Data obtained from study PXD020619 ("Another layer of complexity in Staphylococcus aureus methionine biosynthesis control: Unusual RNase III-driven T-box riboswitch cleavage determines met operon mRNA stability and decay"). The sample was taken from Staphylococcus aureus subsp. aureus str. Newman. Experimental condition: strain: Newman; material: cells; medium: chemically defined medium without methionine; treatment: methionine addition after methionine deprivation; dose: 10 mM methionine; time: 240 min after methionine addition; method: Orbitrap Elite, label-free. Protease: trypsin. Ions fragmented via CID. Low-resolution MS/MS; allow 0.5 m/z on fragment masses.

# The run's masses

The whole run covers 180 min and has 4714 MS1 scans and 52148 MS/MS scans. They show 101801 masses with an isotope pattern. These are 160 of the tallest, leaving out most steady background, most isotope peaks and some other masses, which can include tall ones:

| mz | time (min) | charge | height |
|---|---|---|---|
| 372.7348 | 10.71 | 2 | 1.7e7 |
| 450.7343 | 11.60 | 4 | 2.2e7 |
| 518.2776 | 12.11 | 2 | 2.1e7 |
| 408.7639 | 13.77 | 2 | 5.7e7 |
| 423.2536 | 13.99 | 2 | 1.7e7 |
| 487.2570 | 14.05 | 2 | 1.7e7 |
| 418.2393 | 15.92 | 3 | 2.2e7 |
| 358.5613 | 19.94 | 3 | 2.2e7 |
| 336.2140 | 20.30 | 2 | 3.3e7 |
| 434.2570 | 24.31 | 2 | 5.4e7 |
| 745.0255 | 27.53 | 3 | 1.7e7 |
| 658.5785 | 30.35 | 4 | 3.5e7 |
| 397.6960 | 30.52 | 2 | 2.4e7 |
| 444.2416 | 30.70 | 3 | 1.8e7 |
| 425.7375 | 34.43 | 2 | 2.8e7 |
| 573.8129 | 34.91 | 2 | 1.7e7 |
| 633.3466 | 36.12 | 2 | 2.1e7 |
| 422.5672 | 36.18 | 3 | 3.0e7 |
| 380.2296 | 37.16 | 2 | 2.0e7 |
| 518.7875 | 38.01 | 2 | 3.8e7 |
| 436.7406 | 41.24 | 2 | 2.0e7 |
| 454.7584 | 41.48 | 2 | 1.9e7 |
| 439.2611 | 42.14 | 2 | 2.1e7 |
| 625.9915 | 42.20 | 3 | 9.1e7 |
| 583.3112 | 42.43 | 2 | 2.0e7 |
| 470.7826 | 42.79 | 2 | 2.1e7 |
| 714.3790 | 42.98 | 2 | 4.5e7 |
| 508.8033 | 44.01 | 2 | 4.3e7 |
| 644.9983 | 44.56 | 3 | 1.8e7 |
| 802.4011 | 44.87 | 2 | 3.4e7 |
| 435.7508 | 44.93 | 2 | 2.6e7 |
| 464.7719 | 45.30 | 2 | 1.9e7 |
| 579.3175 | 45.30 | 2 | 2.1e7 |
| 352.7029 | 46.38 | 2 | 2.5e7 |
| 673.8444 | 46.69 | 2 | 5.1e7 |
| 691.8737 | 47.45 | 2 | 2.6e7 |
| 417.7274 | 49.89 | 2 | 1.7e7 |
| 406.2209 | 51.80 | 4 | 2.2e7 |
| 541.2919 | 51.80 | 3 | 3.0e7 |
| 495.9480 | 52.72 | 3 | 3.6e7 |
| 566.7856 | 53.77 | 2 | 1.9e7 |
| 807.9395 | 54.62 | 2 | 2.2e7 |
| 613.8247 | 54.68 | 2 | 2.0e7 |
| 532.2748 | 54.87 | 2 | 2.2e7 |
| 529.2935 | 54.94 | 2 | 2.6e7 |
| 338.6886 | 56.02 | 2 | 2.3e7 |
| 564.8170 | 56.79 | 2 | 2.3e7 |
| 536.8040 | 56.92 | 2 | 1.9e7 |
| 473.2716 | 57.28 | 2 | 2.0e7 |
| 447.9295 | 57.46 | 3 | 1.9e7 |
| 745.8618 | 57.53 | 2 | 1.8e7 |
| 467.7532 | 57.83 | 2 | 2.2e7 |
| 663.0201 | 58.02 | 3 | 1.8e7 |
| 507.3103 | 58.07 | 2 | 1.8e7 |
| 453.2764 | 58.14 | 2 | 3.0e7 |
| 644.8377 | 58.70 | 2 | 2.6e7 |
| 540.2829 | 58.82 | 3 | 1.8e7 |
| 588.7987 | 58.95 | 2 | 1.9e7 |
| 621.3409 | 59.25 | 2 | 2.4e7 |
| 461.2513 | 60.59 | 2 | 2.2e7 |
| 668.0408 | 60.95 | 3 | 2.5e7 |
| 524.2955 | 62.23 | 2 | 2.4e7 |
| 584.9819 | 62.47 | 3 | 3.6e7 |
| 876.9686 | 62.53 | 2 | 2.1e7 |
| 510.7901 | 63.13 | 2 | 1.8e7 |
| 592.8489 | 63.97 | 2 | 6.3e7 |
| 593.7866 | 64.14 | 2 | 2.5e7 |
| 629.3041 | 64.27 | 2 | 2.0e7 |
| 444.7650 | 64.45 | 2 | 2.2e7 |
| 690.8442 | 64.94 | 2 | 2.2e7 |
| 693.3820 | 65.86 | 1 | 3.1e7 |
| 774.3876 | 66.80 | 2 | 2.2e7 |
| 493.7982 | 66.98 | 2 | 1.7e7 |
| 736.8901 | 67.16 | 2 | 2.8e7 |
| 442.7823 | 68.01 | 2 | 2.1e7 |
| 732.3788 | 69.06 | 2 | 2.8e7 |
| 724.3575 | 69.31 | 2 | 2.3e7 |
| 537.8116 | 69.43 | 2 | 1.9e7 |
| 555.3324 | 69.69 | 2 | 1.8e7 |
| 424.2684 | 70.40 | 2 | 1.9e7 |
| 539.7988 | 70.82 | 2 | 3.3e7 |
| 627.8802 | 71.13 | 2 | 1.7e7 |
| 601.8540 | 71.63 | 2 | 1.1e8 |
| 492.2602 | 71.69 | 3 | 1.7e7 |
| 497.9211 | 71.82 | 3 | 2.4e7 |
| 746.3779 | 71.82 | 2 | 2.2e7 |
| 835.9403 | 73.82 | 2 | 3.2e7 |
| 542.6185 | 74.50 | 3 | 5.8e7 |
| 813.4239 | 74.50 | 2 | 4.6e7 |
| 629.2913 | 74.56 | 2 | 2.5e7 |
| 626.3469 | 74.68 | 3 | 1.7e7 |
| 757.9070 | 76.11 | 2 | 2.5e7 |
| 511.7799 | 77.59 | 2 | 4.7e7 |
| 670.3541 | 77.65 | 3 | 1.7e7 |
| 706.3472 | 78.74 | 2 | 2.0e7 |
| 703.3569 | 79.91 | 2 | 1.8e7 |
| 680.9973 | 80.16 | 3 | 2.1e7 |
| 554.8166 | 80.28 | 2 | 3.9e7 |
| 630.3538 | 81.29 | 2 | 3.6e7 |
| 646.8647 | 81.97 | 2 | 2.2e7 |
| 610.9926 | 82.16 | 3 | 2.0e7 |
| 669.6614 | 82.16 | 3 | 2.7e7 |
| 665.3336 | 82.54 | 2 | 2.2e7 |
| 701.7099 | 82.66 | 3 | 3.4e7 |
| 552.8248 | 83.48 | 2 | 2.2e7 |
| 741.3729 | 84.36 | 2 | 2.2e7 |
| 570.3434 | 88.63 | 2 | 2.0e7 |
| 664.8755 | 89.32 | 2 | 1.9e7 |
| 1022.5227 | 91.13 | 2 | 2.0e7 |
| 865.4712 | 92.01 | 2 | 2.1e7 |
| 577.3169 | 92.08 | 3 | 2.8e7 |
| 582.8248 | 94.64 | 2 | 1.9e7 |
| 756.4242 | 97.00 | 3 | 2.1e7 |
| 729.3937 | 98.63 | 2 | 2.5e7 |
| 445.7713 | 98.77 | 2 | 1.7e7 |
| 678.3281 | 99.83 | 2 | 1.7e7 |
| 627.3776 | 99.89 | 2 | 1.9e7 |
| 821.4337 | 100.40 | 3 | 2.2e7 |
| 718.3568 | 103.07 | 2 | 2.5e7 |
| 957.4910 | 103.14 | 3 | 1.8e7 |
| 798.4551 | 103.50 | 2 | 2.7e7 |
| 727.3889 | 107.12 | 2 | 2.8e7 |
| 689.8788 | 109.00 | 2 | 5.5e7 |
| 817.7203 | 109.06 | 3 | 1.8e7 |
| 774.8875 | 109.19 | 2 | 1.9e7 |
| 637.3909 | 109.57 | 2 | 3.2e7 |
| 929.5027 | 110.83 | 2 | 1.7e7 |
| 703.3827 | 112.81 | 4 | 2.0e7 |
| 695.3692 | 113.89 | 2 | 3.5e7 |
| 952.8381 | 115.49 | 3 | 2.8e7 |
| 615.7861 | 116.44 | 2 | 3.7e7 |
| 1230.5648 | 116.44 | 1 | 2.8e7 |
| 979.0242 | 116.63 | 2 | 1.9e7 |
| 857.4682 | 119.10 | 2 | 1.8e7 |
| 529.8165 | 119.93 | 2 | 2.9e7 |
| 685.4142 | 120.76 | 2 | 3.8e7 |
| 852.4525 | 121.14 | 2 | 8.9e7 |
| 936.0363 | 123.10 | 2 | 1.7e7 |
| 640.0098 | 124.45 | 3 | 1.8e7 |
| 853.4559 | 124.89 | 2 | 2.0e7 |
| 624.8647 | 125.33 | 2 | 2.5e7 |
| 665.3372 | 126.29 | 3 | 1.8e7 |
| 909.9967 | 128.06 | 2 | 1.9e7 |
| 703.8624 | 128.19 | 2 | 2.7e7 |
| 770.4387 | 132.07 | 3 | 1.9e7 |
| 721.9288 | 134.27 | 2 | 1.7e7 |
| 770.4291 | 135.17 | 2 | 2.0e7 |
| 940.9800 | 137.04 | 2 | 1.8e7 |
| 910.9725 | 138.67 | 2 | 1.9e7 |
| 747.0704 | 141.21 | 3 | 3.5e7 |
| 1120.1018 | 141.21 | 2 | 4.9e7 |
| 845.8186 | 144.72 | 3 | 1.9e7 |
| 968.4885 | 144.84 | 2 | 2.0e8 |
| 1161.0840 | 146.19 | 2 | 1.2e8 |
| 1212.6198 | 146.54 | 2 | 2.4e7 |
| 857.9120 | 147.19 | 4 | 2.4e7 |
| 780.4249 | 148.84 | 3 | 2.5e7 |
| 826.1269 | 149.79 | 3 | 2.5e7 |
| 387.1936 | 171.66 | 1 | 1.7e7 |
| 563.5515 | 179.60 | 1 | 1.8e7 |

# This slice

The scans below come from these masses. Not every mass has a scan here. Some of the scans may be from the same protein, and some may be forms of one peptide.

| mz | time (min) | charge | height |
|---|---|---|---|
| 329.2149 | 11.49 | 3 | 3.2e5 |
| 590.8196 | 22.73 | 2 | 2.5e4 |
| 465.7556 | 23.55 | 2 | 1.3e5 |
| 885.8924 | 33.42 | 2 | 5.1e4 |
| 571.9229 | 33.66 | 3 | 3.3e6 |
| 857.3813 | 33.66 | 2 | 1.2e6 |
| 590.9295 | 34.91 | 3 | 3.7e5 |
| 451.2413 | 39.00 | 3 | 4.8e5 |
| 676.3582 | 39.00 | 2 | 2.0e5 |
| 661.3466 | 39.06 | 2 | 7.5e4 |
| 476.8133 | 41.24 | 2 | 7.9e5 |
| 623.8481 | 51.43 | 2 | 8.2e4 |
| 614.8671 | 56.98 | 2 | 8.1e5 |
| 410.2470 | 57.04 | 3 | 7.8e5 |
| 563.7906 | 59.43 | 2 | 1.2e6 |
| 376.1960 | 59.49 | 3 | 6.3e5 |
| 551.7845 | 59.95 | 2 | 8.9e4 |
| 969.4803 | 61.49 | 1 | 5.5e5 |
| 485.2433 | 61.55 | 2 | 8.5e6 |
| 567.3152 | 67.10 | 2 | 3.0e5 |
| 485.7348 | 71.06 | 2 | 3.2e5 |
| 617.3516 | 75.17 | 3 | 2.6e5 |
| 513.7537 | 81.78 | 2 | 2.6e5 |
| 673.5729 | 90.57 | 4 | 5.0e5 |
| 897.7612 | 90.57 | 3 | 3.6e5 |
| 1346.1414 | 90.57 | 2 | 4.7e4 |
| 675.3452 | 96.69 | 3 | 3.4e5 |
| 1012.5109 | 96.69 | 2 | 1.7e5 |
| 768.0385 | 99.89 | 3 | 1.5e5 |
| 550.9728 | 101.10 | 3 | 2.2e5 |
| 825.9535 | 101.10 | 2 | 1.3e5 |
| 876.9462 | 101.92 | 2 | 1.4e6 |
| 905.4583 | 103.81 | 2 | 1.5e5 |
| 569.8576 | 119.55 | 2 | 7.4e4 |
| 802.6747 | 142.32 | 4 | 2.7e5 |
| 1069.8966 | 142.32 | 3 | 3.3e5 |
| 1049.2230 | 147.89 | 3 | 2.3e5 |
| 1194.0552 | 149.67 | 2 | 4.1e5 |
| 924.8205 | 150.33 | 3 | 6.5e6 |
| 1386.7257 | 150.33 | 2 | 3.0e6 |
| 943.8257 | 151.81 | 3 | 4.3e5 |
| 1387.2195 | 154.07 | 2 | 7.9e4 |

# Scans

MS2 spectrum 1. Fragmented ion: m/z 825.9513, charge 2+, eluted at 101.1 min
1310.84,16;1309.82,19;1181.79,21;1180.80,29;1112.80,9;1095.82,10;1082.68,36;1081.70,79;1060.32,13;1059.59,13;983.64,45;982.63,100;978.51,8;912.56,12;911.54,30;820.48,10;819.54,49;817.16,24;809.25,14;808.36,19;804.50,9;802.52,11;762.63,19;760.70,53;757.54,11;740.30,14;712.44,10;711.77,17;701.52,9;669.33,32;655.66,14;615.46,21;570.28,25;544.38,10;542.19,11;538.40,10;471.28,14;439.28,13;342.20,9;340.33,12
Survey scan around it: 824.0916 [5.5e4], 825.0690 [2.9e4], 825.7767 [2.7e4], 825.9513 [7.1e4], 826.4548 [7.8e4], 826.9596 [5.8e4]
Best match: MPIEVVYGFAQLKR
Confidence: 0.90
Other candidates: none found
Peaks accounted for:
342.20 → b3+
471.28 → b4+
544.38 → y4+
570.28 → b5+
615.46 → y5+
655.66 → y11++
669.33 → b6+
760.70 → y13++
762.63 → y6+
802.52 → y7-NH3+
804.50 → a7+
817.16 → parent-H2O++
819.54 → y7+
820.48 → y7+ M+1
982.63 → y8+
983.64 → y8+ M+1
1081.70 → y9+
1082.68 → y9+ M+1
1180.80 → y10+
1181.79 → y10+ M+1
1309.82 → y11+
1310.84 → y11+ M+1

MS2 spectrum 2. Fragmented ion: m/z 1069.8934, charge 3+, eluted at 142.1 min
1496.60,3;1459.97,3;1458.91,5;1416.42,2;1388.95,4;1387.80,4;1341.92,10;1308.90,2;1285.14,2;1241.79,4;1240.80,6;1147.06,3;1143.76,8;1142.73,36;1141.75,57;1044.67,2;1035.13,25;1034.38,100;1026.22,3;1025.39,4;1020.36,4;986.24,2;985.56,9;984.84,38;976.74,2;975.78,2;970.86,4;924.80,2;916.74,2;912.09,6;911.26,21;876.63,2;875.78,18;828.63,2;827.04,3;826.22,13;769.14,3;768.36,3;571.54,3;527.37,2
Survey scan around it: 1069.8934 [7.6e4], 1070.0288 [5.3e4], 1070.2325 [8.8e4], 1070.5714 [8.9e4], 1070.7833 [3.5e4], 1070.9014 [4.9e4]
Best match: DTLIRHDVNEDNIDVAFVPGAFEIPLVAK
Confidence: 0.90
Other candidates: none found
Peaks accounted for:
527.37 → y5+
768.36 → b13++
826.22 → b14++
875.78 → b15++
911.26 → b16++
984.84 → b17++
1034.38 → b18++
1044.67 → y10+
1141.75 → y11+
1142.73 → y11+ M+1
1240.80 → y12+
1241.79 → y12+ M+1
1387.80 → y13+
1388.95 → y13+ M+1
1458.91 → y14+
1459.97 → y14+ M+1
1496.60 → y27++

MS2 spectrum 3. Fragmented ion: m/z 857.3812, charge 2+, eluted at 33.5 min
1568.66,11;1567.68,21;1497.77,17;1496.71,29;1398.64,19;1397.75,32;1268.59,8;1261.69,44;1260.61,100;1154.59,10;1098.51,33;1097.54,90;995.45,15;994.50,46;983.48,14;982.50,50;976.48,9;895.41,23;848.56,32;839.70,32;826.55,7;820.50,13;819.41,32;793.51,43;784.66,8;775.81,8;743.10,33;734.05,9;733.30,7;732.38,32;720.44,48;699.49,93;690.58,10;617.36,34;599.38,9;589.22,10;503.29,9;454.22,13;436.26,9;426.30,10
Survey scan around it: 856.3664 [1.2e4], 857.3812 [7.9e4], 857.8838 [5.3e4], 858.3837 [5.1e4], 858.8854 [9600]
Best match: GATSHYDYVC(+57.02)NEVAK
Confidence: 0.99
Other candidates: none found
Peaks accounted for:
426.30 → a5+
436.26 → b5-H2O+
454.22 → b5+
589.22 → a6+
599.38 → b6-H2O+
617.36 → b6+
690.58 → y11-H2O++ or b12-H2O++
699.49 → y11++ or b12++
720.44 → y6+
732.38 → b7+
733.30 → b7+ M+1
734.05 → y12-H2O++
743.10 → y12++
784.66 → b14++ or y13-H2O++
793.51 → y13++
819.41 → y7+
820.50 → y7+ M+1
848.56 → parent-H2O++
895.41 → b8+
976.48 → b9-H2O+
982.50 → y8+
983.48 → y8+ M+1
994.50 → b9+
995.45 → b9+ M+1
1097.54 → y9+
1098.51 → y9+ M+1
1154.59 → b10+
1260.61 → y10+
1261.69 → y10+ M+1
1268.59 → b11+
1397.75 → y11+
1398.64 → y11+ M+1
1496.71 → b13+
1497.77 → b13+ M+1
1567.68 → b14+
1568.66 → b14+ M+1

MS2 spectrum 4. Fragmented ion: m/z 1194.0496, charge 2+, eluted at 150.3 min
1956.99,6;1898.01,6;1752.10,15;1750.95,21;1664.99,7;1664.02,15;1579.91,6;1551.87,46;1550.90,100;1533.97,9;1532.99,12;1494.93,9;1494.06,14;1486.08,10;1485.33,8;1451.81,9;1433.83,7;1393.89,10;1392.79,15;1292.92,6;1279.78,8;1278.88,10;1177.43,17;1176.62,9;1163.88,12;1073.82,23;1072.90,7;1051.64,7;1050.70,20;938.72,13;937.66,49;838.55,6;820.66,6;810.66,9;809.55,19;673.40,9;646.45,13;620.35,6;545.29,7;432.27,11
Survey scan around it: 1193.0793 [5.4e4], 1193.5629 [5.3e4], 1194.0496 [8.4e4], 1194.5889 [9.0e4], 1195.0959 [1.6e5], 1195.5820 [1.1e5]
Best match: no peptide assigned

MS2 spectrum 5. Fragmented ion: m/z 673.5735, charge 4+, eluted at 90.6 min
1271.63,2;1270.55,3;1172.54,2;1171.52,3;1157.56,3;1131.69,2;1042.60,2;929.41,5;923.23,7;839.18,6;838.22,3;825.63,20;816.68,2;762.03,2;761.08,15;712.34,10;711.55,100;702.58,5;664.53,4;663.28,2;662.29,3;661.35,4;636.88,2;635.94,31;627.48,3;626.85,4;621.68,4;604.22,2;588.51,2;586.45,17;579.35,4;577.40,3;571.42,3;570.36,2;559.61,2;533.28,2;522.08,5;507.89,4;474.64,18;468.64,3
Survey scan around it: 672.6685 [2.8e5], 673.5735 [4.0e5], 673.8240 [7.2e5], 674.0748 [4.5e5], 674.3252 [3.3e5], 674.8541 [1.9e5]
Best match: IEHDTFGEIEVPADKYWGAQTER
Confidence: 0.99
Other candidates: none found
Peaks accounted for:
474.64 → y12+++
533.28 → y4+
586.45 → b10++ or y5-H2O+
635.94 → b11++
661.35 → y6+
711.55 → y12++
761.08 → y13++
825.63 → y14++
923.23 → b16++
929.41 → b8+
1171.52 → b10+
1172.54 → b10+ M+1
1270.55 → b11+
1271.63 → b11+ M+1

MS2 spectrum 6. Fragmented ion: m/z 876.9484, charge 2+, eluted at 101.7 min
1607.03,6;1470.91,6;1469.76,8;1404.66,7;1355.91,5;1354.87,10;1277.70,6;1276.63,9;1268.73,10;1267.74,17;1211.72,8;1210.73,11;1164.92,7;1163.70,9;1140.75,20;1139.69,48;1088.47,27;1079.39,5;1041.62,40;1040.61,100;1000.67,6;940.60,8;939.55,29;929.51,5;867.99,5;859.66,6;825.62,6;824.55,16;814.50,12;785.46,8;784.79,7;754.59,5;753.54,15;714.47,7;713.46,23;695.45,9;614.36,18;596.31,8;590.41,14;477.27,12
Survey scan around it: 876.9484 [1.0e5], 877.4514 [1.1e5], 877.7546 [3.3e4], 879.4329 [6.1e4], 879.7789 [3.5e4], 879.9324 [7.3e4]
Best match: ALVDSGAVTDAYIQAMK
Confidence: 0.99
Other candidates: none found
Peaks accounted for:
477.27 → y4+
590.41 → y5+
596.31 → b7-H2O+
614.36 → b7+
695.45 → b8-H2O+
713.46 → b8+
714.47 → b8+ M+1
753.54 → y6+
754.59 → y6+ M+1
814.50 → b9+
824.55 → y7+
825.62 → y7+ M+1
867.99 → parent-H2O++
929.51 → b10+
939.55 → y8+
940.60 → y8+ M+1
1000.67 → b11+
1040.61 → y9+
1041.62 → y9+ M+1
1139.69 → y10+
1140.75 → y10+ M+1
1163.70 → b12+
1210.73 → y11+
1211.72 → y11+ M+1
1267.74 → y12+
1268.73 → y12+ M+1
1276.63 → b13+
1277.70 → b13+ M+1
1354.87 → y13+
1355.91 → y13+ M+1
1404.66 → b14+
1469.76 → y14+
1470.91 → y14+ M+1
1607.03 → b16+

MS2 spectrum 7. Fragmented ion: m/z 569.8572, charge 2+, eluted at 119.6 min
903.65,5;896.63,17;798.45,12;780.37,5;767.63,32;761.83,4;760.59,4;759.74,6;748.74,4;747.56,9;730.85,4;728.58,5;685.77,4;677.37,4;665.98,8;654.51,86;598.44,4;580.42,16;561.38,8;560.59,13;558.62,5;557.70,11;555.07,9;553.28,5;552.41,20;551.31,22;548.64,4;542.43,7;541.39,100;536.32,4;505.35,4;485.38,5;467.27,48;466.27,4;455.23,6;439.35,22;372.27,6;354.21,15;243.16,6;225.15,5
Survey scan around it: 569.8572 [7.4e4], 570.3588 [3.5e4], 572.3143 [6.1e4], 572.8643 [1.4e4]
Best match: ELEILPLIAK
Confidence: 0.99
Other candidates: none found
Peaks accounted for:
225.15 → b2-H2O+
243.16 → b2+
354.21 → b3-H2O+
372.27 → b3+
467.27 → b4-H2O+
485.38 → b4+
505.35 → y9++
541.39 → y5+
542.43 → y5+ M+1
580.42 → b5-H2O+
598.44 → b5+
654.51 → y6+
677.37 → b6-H2O+
767.63 → y7+
896.63 → y8+
903.65 → b8-H2O+

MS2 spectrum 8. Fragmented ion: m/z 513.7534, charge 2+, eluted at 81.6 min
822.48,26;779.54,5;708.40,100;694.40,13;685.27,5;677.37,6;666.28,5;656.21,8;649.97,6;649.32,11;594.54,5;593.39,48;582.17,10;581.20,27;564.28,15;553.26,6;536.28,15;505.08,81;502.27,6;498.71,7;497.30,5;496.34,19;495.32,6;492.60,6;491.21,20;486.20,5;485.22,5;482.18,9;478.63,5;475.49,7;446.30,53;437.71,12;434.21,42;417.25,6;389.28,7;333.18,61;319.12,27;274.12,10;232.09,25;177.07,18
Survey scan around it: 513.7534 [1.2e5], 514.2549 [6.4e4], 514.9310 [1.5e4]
Best match: (+57.02)-FNDFITGR
Confidence: 0.85
Other candidates: none found
Peaks accounted for:
177.07 → a1+
232.09 → y2+
319.12 → b2+
333.18 → y3+
417.25 → b3-NH3+
434.21 → b3+
446.30 → y4+
505.08 → parent-H2O++
553.26 → a4+
564.28 → b4-NH3+
581.20 → b4+
582.17 → b4+ M+1
593.39 → y5+
594.54 → y5+ M+1
666.28 → a5+
677.37 → b5-NH3+
694.40 → b5+
708.40 → y6+
822.48 → y7+

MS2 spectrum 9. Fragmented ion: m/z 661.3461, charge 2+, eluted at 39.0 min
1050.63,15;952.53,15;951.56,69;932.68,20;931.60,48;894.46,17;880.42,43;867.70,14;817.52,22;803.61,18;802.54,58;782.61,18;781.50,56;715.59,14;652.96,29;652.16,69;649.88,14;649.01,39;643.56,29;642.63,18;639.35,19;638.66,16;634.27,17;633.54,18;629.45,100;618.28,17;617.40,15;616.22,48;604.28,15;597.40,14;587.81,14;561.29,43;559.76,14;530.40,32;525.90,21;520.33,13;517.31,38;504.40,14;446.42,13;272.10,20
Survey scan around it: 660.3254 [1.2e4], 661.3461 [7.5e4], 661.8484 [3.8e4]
Best match: M(+15.99)DKESVVASLAR
Confidence: 0.99
Other candidates: none found
Peaks accounted for:
446.42 → y4+
517.31 → y5+
520.33 → b4+
530.40 → y10++
587.81 → y11++
616.22 → y6+
617.40 → y6+ M+1
652.16 → parent-H2O++
715.59 → y7+
802.54 → y8+
803.61 → y8+ M+1
931.60 → y9+
932.68 → y9+ M+1

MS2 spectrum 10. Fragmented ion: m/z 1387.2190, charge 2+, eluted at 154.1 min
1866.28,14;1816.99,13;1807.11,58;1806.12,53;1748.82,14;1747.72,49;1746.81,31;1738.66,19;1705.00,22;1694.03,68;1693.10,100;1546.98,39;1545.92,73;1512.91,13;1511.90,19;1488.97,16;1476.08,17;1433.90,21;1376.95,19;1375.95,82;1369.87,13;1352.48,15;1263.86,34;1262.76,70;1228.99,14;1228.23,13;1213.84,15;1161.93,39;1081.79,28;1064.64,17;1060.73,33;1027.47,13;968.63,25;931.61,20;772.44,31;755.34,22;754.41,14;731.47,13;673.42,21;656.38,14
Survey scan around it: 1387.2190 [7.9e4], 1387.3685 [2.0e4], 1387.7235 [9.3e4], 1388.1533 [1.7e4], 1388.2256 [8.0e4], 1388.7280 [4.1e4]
Best match: VN(+0.98)DQTNVPVIFGILTTESIEQAVER
Confidence: 0.40
Other candidates: VNDQTN(+0.98)VPVIFGILTTESIEQAVER (prob. 0.35); VNDQ(+0.98)TNVPVIFGILTTESIEQAVER (prob. 0.20)
Fragments explained for the first candidate:
656.38 → b6-NH3+
673.42 → b6+
731.47 → y6+
754.41 → b7-H2O+
755.34 → b7-NH3+
772.44 → b7+
931.61 → y8+
968.63 → b9+
1060.73 → y9+
1064.64 → b10-NH3+
1081.79 → b10+
1213.84 → y22-H2O++
1262.76 → y11+
1263.86 → y11+ M+1
1375.95 → y12+
1376.95 → y12+ M+1
1488.97 → y13+
1511.90 → b14+
1512.91 → b14+ M+1
1545.92 → y14+
1546.98 → y14+ M+1
1693.10 → y15+
1694.03 → y15+ M+1
1806.12 → y16+
1807.11 → y16+ M+1

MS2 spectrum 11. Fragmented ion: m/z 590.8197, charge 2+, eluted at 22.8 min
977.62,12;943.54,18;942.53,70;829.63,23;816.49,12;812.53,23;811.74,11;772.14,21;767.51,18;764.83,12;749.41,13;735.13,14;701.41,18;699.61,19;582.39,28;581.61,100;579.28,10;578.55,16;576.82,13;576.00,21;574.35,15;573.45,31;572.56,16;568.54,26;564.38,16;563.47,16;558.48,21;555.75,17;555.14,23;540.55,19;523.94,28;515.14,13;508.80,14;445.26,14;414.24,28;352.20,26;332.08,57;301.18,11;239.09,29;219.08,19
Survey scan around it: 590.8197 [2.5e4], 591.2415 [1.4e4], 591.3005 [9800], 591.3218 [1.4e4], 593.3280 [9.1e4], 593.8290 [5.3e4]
Best match: unidentified

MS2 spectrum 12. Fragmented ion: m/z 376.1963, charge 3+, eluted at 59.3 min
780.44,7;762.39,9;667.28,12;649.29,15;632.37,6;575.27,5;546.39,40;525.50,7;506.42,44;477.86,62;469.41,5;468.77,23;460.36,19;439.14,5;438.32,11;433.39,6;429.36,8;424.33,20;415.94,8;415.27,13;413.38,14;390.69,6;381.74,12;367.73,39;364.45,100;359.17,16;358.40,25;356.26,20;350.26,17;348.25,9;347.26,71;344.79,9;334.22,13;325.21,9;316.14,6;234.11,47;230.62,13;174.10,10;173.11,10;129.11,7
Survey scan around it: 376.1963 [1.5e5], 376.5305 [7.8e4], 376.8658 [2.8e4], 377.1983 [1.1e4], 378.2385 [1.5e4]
Best match: DGEHLDLLSK
Confidence: 0.99
Other candidates: none found
Peaks accounted for:
129.11 → y1-H2O+
173.11 → b2+
174.10 → y3++
230.62 → y4++
234.11 → y2+
325.21 → b6-H2O++
334.22 → b6++
344.79 → y6++
347.26 → y3+
381.74 → b7-H2O++
390.69 → b7++
413.38 → y7++
438.32 → b8-H2O++
460.36 → y4+
468.77 → y8-H2O++
477.86 → y8++
506.42 → y9++
575.27 → y5+
649.29 → b6-H2O+
667.28 → b6+
762.39 → b7-H2O+
780.44 → b7+

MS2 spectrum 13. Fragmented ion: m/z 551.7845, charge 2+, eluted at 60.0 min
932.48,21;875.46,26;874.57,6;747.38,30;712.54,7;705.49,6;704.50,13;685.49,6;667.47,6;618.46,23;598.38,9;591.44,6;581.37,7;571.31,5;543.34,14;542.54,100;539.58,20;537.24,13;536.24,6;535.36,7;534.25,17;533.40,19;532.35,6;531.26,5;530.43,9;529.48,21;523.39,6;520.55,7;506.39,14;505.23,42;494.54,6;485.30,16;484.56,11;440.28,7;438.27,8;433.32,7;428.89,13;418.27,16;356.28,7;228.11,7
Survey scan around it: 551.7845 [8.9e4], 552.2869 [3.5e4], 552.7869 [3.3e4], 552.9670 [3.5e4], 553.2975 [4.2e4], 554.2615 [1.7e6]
Best match: (+57.02)-LGQEISGWR
Confidence: 0.85
Other candidates: none found
Peaks accounted for:
228.11 → b2+
356.28 → b3+
418.27 → y3+
438.27 → y7++
485.30 → b4+
505.23 → y4+
506.39 → y4+ M+1
542.54 → parent-H2O++
581.37 → b5-NH3+
598.38 → b5+
618.46 → y5+
667.47 → b6-H2O+
685.49 → b6+
747.38 → y6+
875.46 → y7+
932.48 → y8+

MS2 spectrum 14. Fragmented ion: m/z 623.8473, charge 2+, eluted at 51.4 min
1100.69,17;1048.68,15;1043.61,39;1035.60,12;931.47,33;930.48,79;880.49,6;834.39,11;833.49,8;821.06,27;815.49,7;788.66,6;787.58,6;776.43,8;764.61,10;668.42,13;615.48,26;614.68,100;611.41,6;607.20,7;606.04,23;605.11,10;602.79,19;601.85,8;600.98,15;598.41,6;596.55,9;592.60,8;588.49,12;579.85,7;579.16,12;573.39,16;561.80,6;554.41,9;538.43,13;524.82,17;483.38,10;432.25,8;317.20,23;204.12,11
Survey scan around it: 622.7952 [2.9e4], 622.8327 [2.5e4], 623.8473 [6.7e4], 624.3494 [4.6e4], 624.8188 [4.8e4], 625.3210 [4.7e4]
Best match: RAAALANFDLGK
Confidence: 0.50
Other candidates: RAAAIANFDLGK (prob. 0.50)
Fragments explained for the first candidate:
204.12 → y2+
317.20 → y3+
432.25 → y4+
483.38 → b5+
554.41 → b6+
614.68 → parent-H2O++
668.42 → b7+
764.61 → y7+
787.58 → a8+
815.49 → b8+
930.48 → b9+
931.47 → b9+ M+1
1043.61 → b10+
1100.69 → b11+

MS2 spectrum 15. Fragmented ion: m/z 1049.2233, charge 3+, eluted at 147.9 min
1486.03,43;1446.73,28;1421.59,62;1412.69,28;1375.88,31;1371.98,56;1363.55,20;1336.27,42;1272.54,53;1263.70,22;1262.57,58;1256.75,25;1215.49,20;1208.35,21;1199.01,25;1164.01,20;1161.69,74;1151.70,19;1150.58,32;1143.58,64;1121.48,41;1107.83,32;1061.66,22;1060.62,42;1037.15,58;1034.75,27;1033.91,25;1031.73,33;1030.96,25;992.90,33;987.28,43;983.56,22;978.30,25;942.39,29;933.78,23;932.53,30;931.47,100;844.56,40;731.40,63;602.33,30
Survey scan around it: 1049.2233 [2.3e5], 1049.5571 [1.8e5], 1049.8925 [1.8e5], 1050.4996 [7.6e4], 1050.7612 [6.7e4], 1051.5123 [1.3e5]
Best match: GVSKVNDQTN(+0.98)VPVIFGILTTESIEQAVER via the M+1 peak
Confidence: 0.50
Other candidates: GVSKVN(+0.98)DQTNVPVIFGILTTESIEQAVER via the M+1 peak (prob. 0.30); GVSKVNDQ(+0.98)TNVPVIFGILTTESIEQAVER via the M+1 peak (prob. 0.10)
Fragments explained for the first candidate:
602.33 → y5+
731.40 → y6+
844.56 → y7+
931.47 → y8+
932.53 → y8+ M+1
942.39 → b18++
983.56 → b19-H2O++
992.90 → b19++
1060.62 → y9+
1061.66 → y9+ M+1
1107.83 → b21++
1143.58 → b11+
1161.69 → y10+
1262.57 → y11+
1263.70 → y11+ M+1
1272.54 → b24++
1336.27 → b25++
1371.98 → b26++
1375.88 → y12+
1412.69 → b27-H2O++ or b27-NH3++
1421.59 → b27++
1486.03 → b28++

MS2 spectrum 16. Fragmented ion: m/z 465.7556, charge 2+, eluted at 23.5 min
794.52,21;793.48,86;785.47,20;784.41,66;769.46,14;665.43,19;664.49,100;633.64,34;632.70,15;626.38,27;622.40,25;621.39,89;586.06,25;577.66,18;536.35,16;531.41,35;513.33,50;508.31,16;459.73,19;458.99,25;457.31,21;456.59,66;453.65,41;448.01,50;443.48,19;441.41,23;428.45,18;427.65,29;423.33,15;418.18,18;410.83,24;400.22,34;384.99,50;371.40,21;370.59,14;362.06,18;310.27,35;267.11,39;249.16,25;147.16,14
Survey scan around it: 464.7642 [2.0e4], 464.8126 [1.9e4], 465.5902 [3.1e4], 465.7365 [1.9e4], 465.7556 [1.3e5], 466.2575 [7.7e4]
Best match: HEIQLYK
Confidence: 0.99
Other candidates: none found
Peaks accounted for:
147.16 → y1+
249.16 → b2-H2O+
267.11 → b2+
310.27 → y2+
423.33 → y3+
456.59 → parent-H2O++
508.31 → b4+
621.39 → b5+
622.40 → b5+ M+1
664.49 → y5+
665.43 → y5+ M+1
784.41 → b6+
785.47 → b6+ M+1
793.48 → y6+
794.52 → y6+ M+1

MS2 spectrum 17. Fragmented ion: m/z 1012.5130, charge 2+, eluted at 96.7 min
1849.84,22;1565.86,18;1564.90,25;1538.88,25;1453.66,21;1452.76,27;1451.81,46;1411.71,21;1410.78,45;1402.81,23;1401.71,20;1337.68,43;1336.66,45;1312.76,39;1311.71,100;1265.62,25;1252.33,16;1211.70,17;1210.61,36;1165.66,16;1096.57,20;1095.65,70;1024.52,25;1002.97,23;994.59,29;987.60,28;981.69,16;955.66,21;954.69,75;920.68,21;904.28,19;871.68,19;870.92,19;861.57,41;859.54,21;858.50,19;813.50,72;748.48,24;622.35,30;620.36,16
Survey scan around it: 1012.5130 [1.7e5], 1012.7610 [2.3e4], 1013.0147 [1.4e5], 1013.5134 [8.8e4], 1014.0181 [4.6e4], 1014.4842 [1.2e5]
Against scan 6, this peptide measures about 271.13 Da heavier. Moved by the same mass: scan 6's y4+ to 748.48 (y6+ here), y5+ to 861.57 (y7+ here), y6+ to 1024.52 (y8+ here), y7+ to 1095.65 (y9+ here), y8+ to 1210.61 (y10+ here).
Best match: ALVDSGAVTDAYIQAMKDR
Confidence: 0.99
Other candidates: none found
Peaks accounted for:
620.36 → y5+
748.48 → y6+
813.50 → y15++
861.57 → y7+
870.92 → y16++
920.68 → y17++
1024.52 → y8+
1095.65 → y9+
1096.57 → y9+ M+1
1210.61 → y10+
1211.70 → y10+ M+1
1311.71 → y11+
1312.76 → y11+ M+1
1410.78 → y12+
1411.71 → y12+ M+1
1538.88 → y14+
1849.84 → b18+

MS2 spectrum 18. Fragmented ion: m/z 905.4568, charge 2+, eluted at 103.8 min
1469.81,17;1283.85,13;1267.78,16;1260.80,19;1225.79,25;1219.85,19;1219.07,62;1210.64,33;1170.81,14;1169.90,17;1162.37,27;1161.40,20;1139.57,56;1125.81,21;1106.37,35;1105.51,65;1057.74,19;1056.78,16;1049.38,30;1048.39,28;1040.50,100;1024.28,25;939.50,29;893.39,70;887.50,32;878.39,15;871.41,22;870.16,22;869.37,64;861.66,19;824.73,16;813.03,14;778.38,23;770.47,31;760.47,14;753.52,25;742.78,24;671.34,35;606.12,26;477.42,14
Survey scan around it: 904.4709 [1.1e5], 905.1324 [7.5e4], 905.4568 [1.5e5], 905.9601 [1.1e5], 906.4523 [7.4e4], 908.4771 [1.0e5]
Best match: no confident match

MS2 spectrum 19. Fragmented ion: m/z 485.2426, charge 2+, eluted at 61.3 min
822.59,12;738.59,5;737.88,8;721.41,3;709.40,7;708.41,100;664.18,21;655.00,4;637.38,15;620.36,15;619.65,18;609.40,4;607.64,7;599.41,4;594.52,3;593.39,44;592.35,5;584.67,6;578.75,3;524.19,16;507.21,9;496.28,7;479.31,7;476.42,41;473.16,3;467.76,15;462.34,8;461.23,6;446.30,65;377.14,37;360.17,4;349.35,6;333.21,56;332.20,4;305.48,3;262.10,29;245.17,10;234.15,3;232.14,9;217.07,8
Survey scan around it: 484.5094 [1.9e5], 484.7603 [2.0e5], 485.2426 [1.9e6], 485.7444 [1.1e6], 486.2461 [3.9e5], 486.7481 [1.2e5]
Compared with scan 8, the neutral mass is about 57.02 Da lighter. Shared peaks include scan 8's y2+, y3+, y4+, y5+, y6+ and y7+. Moved by the same mass: scan 8's b2+ to 262.10, b3+ to 377.14, b4+ to 524.19, b5+ to 637.38.
Best match: FNDFITGR
Confidence: 0.99
Other candidates: none found
Peaks accounted for:
232.14 → y2+
234.15 → a2+
245.17 → b2-NH3+
262.10 → b2+
333.21 → y3+
360.17 → b3-NH3+
377.14 → b3+
446.30 → y4+
476.42 → parent-H2O++
496.28 → a4+
507.21 → b4-NH3+
524.19 → b4+
593.39 → y5+
594.52 → y5+ M+1
609.40 → a5+
620.36 → b5-NH3+
637.38 → b5+
708.41 → y6+
709.40 → y6+ M+1
721.41 → b6-NH3+
822.59 → y7+

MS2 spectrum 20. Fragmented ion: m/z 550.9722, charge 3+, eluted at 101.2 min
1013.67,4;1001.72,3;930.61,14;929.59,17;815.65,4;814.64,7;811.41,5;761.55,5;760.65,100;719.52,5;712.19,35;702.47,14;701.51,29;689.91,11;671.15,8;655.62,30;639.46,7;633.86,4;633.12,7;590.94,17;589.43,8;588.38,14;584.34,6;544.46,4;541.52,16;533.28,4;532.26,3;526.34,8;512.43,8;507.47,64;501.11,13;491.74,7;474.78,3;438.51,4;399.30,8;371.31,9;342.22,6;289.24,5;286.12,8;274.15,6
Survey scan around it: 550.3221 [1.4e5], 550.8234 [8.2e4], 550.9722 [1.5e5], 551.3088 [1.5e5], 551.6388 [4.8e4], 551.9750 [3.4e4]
The same neutral mass as scan 1, in a different charge state and at about the same time. Shared peaks include scan 1's b3+, y4+, y11++ and y13++.
Best match: MPIEVVYGFAQLKR
Confidence: 0.99
Other candidates: none found
Peaks accounted for:
286.12 → y2-NH3+ or b5++
342.22 → b3+
399.30 → y3-NH3+
491.74 → y8++
507.47 → y13+++
526.34 → y4-H2O+
541.52 → y9++
544.46 → y4+
590.94 → y10++
655.62 → y11++
712.19 → y12++
760.65 → y13++

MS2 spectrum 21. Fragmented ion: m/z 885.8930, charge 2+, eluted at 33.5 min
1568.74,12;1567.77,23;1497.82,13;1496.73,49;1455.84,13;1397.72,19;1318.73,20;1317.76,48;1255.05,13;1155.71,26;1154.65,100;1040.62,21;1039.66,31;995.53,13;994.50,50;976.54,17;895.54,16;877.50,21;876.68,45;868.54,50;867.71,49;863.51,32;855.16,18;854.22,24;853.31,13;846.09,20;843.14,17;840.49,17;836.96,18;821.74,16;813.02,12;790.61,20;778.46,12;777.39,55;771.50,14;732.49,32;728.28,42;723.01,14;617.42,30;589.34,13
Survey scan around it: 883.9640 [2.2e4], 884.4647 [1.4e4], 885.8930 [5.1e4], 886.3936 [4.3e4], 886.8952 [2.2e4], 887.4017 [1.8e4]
Best match: unknown

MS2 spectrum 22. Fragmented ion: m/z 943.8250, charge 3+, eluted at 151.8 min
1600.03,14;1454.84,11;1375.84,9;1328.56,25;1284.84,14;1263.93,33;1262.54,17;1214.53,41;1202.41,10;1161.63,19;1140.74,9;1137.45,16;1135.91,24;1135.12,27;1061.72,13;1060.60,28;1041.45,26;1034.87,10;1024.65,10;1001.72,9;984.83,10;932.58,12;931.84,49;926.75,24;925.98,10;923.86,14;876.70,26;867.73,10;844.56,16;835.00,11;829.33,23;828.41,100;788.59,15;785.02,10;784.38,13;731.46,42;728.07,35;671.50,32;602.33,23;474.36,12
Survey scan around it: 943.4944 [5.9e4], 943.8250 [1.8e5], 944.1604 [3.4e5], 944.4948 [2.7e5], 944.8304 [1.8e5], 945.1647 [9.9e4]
Best match: (+57.02)-VNDQTNVPVIFGILTTESIEQAVER
Confidence: 0.40
Other candidates: VND(+57.02)QTNVPVIFGILTTESIEQAVER (prob. 0.15)
Fragments explained for the first candidate:
474.36 → y4+
602.33 → y5+
671.50 → b12++
728.07 → b13++
731.46 → y6+
784.38 → b14++
828.41 → b7+
829.33 → b7+ M+1
835.00 → b15++
844.56 → y7+
876.70 → b16-H2O++
931.84 → y8+
984.83 → b18-H2O++
1001.72 → y18++
1024.65 → b9+
1060.60 → y9+
1061.72 → y9+ M+1
1137.45 → b10+
1161.63 → y10+
1214.53 → b22++
1262.54 → y11+
1263.93 → b23++
1284.84 → b11+
1328.56 → b24++ or y24-H2O++
1375.84 → y12+
1454.84 → b13+

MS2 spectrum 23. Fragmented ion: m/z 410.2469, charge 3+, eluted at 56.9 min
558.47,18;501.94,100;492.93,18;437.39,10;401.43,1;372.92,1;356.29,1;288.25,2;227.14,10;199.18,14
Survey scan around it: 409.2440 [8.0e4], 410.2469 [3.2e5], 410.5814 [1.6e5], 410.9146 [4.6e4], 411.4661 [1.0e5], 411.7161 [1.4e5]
Best match: LLEGAKDTLIR
Confidence: 0.99
Other candidates: none found
Peaks accounted for:
199.18 → a2+
227.14 → b2+
288.25 → y2+
356.29 → b3+
401.43 → y3+
437.39 → y8++
492.93 → y9-H2O++
501.94 → y9++
558.47 → y10++

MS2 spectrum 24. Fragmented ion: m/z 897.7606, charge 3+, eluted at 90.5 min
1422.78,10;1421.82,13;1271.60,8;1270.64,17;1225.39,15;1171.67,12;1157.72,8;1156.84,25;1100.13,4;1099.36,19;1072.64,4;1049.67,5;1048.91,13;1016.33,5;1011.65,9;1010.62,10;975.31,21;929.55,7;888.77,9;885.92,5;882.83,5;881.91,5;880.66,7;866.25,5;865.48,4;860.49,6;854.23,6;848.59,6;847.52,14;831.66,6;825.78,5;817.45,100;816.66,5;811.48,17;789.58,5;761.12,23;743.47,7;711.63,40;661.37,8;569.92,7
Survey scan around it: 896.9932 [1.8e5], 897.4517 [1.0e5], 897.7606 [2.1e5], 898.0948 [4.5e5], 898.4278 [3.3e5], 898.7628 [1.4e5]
The same neutral mass as scan 5, at another charge and at about the same time. Shared peaks include scan 5's b8+, b10+, b11+, y6+, y12++, y13++ and y14++.
Best match: IEHDTFGEIEVPADKYWGAQTER
Confidence: 0.99
Other candidates: none found
Peaks accounted for:
569.92 → y9++
661.37 → y6+
711.63 → y12++
743.47 → b6+
761.12 → y13++
811.48 → y21-H2O+++ or y21-NH3+++
816.66 → y14-H2O++
817.45 → y21+++
825.78 → y14++
847.52 → y7+
848.59 → y7+ M+1
929.55 → b8+
975.31 → y17++
1010.62 → y8+
1016.33 → b17++
1048.91 → y18++
1099.36 → y19++
1156.84 → y20++
1171.67 → b10+
1225.39 → y21++
1270.64 → b11+
1271.60 → b11+ M+1
1421.82 → y12+
1422.78 → y12+ M+1

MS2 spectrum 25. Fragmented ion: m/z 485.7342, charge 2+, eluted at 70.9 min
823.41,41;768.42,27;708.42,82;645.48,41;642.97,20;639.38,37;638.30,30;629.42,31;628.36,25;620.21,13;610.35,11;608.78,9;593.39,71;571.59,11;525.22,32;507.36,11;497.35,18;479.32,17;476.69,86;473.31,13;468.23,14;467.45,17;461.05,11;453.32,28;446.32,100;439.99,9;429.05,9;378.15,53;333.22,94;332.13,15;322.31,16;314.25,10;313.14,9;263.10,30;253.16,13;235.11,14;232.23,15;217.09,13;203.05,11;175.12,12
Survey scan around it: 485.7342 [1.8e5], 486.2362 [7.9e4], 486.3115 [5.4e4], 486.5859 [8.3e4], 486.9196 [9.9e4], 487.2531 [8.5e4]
Against scan 19, the neutral mass is about 0.98 Da heavier. Shared peaks include that scan's y2+, y3+, y4+, y5+ and y6+.
Best match: FN(+0.98)DFITGR
Confidence: 0.99
Other candidates: none found
Peaks accounted for:
175.12 → y1+
232.23 → y2+
235.11 → a2+
263.10 → b2+
333.22 → y3+
378.15 → b3+
446.32 → y4+
476.69 → parent-H2O++
525.22 → b4+
593.39 → y5+
610.35 → a5+
620.21 → b5-H2O+
638.30 → b5+
708.42 → y6+
768.42 → a7+
823.41 → y7+

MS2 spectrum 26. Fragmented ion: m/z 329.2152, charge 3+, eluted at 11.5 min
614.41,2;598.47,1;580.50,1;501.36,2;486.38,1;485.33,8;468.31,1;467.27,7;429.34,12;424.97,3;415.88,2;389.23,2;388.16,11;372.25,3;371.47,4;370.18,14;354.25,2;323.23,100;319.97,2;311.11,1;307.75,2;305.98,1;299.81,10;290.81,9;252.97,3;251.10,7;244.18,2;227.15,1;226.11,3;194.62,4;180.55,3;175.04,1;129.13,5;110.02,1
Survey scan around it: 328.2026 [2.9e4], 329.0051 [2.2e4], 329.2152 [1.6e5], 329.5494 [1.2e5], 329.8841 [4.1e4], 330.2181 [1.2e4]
Best match: HIHILKPK
Confidence: 0.99
Other candidates: none found
Peaks accounted for:
129.13 → y1-H2O+
194.62 → b3++
226.11 → y2-H2O+
290.81 → y5-H2O++
299.81 → y5++
307.75 → b5++
323.23 → parent-H2O+++
370.18 → b3-H2O+
388.16 → b3+
389.23 → b3+ M+1
424.97 → y7++
485.33 → y4+
486.38 → y4+ M+1
598.47 → y5+
614.41 → b5+

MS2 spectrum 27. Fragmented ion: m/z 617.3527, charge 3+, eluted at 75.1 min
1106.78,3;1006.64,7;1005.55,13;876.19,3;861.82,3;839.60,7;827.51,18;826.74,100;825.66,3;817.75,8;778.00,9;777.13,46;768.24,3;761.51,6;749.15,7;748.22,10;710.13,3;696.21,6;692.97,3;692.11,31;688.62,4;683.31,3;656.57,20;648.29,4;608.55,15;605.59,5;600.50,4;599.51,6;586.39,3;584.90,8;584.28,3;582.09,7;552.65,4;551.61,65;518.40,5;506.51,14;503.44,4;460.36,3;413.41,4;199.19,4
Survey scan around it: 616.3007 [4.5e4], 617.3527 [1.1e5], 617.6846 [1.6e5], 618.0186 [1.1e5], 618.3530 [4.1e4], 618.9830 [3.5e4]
Relative to scan 12, this peptide measures about 723.47 Da heavier. The peaks in common include scan 12's y4+ and y9++. Shifted by that mass, divided by the ion's charge: scan 12's b6++ to 696.21 (b14++ here).
Best match: VVVGIAGKDGEHLDLLSK
Confidence: 0.99
Other candidates: none found
Peaks accounted for:
199.19 → b2+
460.36 → y4+
506.51 → y9++
551.61 → y16+++
582.09 → b12++
656.57 → y12++
688.62 → y6+
692.11 → y13++
696.21 → b14++
748.22 → y14++
777.13 → y15++
825.66 → y7+
826.74 → y16++
839.60 → b9+
876.19 → y17++

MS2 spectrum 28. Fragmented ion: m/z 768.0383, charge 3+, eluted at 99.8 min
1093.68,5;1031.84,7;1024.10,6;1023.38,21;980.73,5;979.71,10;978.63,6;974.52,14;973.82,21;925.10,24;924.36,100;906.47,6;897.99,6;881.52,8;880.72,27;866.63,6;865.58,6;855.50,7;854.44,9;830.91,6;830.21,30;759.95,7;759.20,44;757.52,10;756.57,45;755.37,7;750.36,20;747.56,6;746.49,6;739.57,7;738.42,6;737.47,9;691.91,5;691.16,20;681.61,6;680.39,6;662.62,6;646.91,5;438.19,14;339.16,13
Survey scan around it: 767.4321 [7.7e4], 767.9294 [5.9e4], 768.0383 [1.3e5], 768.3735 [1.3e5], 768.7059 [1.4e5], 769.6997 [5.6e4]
Best match: EQVVSTFMGN(+0.98)GLAIPHGTDEAK
Confidence: 0.80
Other candidates: none found
Peaks accounted for:
339.16 → b3-H2O+
662.62 → y13++
691.16 → y14++
739.57 → y7-H2O+
756.57 → y15++
830.21 → y16++
854.44 → y8+
880.72 → y17++
924.36 → y18++
973.82 → y19++
978.63 → b19++
979.71 → b9+
980.73 → b9+ M+1
1023.38 → y20++

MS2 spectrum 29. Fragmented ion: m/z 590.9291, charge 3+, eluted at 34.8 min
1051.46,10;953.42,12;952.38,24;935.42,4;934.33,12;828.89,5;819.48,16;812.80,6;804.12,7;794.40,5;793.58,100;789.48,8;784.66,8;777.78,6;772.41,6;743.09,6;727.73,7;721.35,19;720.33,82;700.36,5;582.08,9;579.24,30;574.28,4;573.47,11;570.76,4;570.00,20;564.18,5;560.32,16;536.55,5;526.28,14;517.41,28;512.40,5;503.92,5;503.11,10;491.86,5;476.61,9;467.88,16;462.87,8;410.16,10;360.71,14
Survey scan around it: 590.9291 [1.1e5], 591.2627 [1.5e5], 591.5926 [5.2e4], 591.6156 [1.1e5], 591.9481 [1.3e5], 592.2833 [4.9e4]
Against scan 3, the neutral mass is about 57.02 Da heavier. Shared peaks include that scan's y6+, y7+, y12++ and y13++. Shifted by that mass: that scan's b7+ to 789.48, b8+ to 952.38, b9+ to 1051.46.
Best match: (+57.02)-GATSHYDYVC(+57.02)NEVAK
Confidence: 0.80
Other candidates: none found
Peaks accounted for:
360.71 → y6++
410.16 → y7++
467.88 → b8-H2O++
476.61 → b8++
491.86 → y8++
517.41 → b9-H2O++
526.28 → b9++
560.32 → y5+
720.33 → y6+
721.35 → y6+ M+1
727.73 → b12++
743.09 → y12++
789.48 → b7+
793.58 → y13++
812.80 → b14++
819.48 → y7+
828.89 → y14++
934.33 → b8-H2O+
935.42 → b8-H2O+ M+1
952.38 → b8+
953.42 → b8+ M+1
1051.46 → b9+

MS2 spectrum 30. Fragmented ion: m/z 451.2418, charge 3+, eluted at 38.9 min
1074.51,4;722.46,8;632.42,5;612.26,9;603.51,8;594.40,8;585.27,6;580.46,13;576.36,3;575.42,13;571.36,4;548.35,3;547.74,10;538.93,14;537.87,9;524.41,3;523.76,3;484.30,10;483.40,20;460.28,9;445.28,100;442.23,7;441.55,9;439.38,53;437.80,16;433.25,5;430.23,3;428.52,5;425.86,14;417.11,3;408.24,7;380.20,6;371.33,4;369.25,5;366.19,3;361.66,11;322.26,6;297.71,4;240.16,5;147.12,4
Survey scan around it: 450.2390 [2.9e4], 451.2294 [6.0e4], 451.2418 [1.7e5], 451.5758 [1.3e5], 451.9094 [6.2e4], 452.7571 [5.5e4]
Best match: EKEDKFDSIIK
Confidence: 0.99
Other candidates: none found
Peaks accounted for:
147.12 → y1+
240.16 → b2-H2O+
361.66 → y6++
369.25 → b3-H2O+
380.20 → b6-H2O++
425.86 → y7++
437.80 → b7-H2O++
442.23 → y4-H2O+
445.28 → parent-H2O+++
460.28 → y4+
483.40 → y8++
537.87 → b9-H2O++
538.93 → y9-H2O++
547.74 → y9++
575.42 → y5+
576.36 → y5+ M+1
594.40 → b10-H2O++
612.26 → y10++ or b5-H2O+
722.46 → y6+
1074.51 → b9-H2O+

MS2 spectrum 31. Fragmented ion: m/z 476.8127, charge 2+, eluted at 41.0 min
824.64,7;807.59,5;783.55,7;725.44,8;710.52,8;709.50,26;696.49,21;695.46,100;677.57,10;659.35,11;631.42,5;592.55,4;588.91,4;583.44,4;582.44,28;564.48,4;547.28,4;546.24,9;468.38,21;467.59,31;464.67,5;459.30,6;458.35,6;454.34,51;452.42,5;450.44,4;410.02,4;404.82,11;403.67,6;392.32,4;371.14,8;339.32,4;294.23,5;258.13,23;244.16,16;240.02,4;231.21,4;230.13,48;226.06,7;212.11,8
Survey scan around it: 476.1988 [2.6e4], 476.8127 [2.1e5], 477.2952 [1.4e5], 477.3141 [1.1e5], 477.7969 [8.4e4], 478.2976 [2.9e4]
Best match: unidentified

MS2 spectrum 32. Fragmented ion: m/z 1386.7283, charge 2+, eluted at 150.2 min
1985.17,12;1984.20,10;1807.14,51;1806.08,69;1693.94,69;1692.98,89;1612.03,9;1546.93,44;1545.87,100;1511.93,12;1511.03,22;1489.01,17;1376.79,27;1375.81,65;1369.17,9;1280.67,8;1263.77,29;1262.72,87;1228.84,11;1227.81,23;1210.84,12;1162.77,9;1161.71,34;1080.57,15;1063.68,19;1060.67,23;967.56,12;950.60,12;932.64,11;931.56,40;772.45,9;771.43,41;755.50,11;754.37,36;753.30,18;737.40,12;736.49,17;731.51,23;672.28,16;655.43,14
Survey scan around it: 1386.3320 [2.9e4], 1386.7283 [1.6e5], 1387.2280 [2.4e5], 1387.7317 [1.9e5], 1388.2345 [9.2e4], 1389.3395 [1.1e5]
Best match: VNDQTNVPVIFGILTTESIEQAVER
Confidence: 0.99
Other candidates: none found
Peaks accounted for:
655.43 → b6-NH3+
672.28 → b6+
731.51 → y6+
753.30 → b7-H2O+
754.37 → b7-NH3+
755.50 → b7-NH3+ M+1
771.43 → b7+
772.45 → b7+ M+1
931.56 → y8+
932.64 → y8+ M+1
950.60 → b9-NH3+
967.56 → b9+
1060.67 → y9+
1063.68 → b10-NH3+
1080.57 → b10+
1161.71 → y10+
1162.77 → y10+ M+1
1210.84 → b11-NH3+
1227.81 → b11+
1228.84 → b11+ M+1
1262.72 → y11+
1263.77 → y11+ M+1
1375.81 → y12+
1376.79 → y12+ M+1
1489.01 → y13+
1511.03 → b14+
1511.93 → b14+ M+1
1545.87 → y14+
1546.93 → y14+ M+1
1612.03 → b15+
1692.98 → y15+
1693.94 → y15+ M+1
1806.08 → y16+
1807.14 → y16+ M+1
1984.20 → y18-H2O+

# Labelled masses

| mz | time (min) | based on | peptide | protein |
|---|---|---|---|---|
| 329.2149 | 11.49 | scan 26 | HIHILKPK | Uncharacterized protein (W8TPW5) |
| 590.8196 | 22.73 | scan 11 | not assigned | - |
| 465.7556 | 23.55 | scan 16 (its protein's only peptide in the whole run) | HEIQLYK | Uncharacterized protein (A0A0H3K924) (rests on one peptide) |
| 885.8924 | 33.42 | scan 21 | not assigned | - |
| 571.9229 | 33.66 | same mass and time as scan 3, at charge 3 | GATSHYDYVC(+57.02)NEVAK | ribH |
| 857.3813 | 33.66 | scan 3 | GATSHYDYVC(+57.02)NEVAK | ribH |
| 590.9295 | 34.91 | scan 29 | (+57.02)-GATSHYDYVC(+57.02)NEVAK (uncertain) | ribH, if the peptide is right |
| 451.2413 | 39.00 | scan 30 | EKEDKFDSIIK | a variant or close relative of fumC |
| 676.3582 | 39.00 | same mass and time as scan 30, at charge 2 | EKEDKFDSIIK | a variant or close relative of fumC |
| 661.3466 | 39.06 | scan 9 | M(+15.99)DKESVVASLAR | Uncharacterized protein (W8TPW5) |
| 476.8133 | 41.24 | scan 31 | not assigned | - |
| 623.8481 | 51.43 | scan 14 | RAAALANFDLGK (I or L uncertain) | fumC |
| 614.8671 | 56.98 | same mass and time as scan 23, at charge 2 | LLEGAKDTLIR | ribH |
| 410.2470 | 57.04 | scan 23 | LLEGAKDTLIR | ribH |
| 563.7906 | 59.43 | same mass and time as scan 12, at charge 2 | DGEHLDLLSK | mtlF |
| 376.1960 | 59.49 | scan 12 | DGEHLDLLSK | mtlF |
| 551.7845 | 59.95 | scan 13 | (+57.02)-LGQEISGWR | fumC |
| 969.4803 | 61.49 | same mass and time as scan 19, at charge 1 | FNDFITGR | ribH |
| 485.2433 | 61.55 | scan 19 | FNDFITGR | ribH |
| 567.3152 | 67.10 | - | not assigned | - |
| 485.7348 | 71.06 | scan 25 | FN(+0.98)DFITGR | ribH |
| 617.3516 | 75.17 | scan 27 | VVVGIAGKDGEHLDLLSK | mtlF |
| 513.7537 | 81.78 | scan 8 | (+57.02)-FNDFITGR | ribH |
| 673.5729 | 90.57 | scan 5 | IEHDTFGEIEVPADKYWGAQTER | fumC |
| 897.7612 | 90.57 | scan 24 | IEHDTFGEIEVPADKYWGAQTER | fumC |
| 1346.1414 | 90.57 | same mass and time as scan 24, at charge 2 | IEHDTFGEIEVPADKYWGAQTER | fumC |
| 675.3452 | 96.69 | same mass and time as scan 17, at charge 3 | ALVDSGAVTDAYIQAMKDR | mtlF |
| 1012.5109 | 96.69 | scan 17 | ALVDSGAVTDAYIQAMKDR | mtlF |
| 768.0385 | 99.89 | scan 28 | EQVVSTFMGN(+0.98)GLAIPHGTDEAK (uncertain) | mtlF, if the peptide is right |
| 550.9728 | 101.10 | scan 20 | MPIEVVYGFAQLKR | fumC |
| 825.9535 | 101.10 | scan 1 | MPIEVVYGFAQLKR | fumC |
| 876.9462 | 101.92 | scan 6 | ALVDSGAVTDAYIQAMK | mtlF |
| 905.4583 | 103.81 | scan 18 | not assigned | - |
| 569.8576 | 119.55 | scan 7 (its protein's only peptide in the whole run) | ELEILPLIAK | nreC (rests on one peptide) |
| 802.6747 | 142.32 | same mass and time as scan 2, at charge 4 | DTLIRHDVNEDNIDVAFVPGAFEIPLVAK | ribH |
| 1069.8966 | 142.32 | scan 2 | DTLIRHDVNEDNIDVAFVPGAFEIPLVAK | ribH |
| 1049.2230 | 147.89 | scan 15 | GVSKVNDQTN(+0.98)VPVIFGILTTESIEQAVER via the M+1 peak (uncertain) | ribH |
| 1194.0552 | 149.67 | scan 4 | not assigned | - |
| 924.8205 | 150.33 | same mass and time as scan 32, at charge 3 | VNDQTNVPVIFGILTTESIEQAVER | ribH |
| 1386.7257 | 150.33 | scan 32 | VNDQTNVPVIFGILTTESIEQAVER | ribH |
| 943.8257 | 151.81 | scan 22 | (+57.02)-VNDQTNVPVIFGILTTESIEQAVER (only a guess) | ribH, if the peptide is right |
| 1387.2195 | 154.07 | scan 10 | VN(+0.98)DQTNVPVIFGILTTESIEQAVER (site uncertain) | ribH |

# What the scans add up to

- Scans 1, 5, 13, 14, 20, 24 and 30: 5 peptides of Fumarate hydratase class II (fumC, P64172) or of its close relatives.
- Scans 2, 3, 8, 10, 15, 19, 23, 25 and 32: 6 peptides of 6,7-dimethyl-8-ribityllumazine synthase (ribH, A6QHU9). These scans cover residues 21-63 and 83-126 of its 154 residues. Scans 22 and 29 may belong here too.
- Scans 6, 12, 17 and 27: 4 peptides of Mannitol-specific phosphotransferase enzyme IIA component (mtlF, P0A0D7). These scans cover residues 29-47 and 95-112 of its 144 residues. Scan 28 may belong here too.
- Scans 9 and 26: 2 peptides of Uncharacterized protein (ACR79_06565, W8TPW5). These scans cover residues 1-12 and 39-46 of its 67 residues.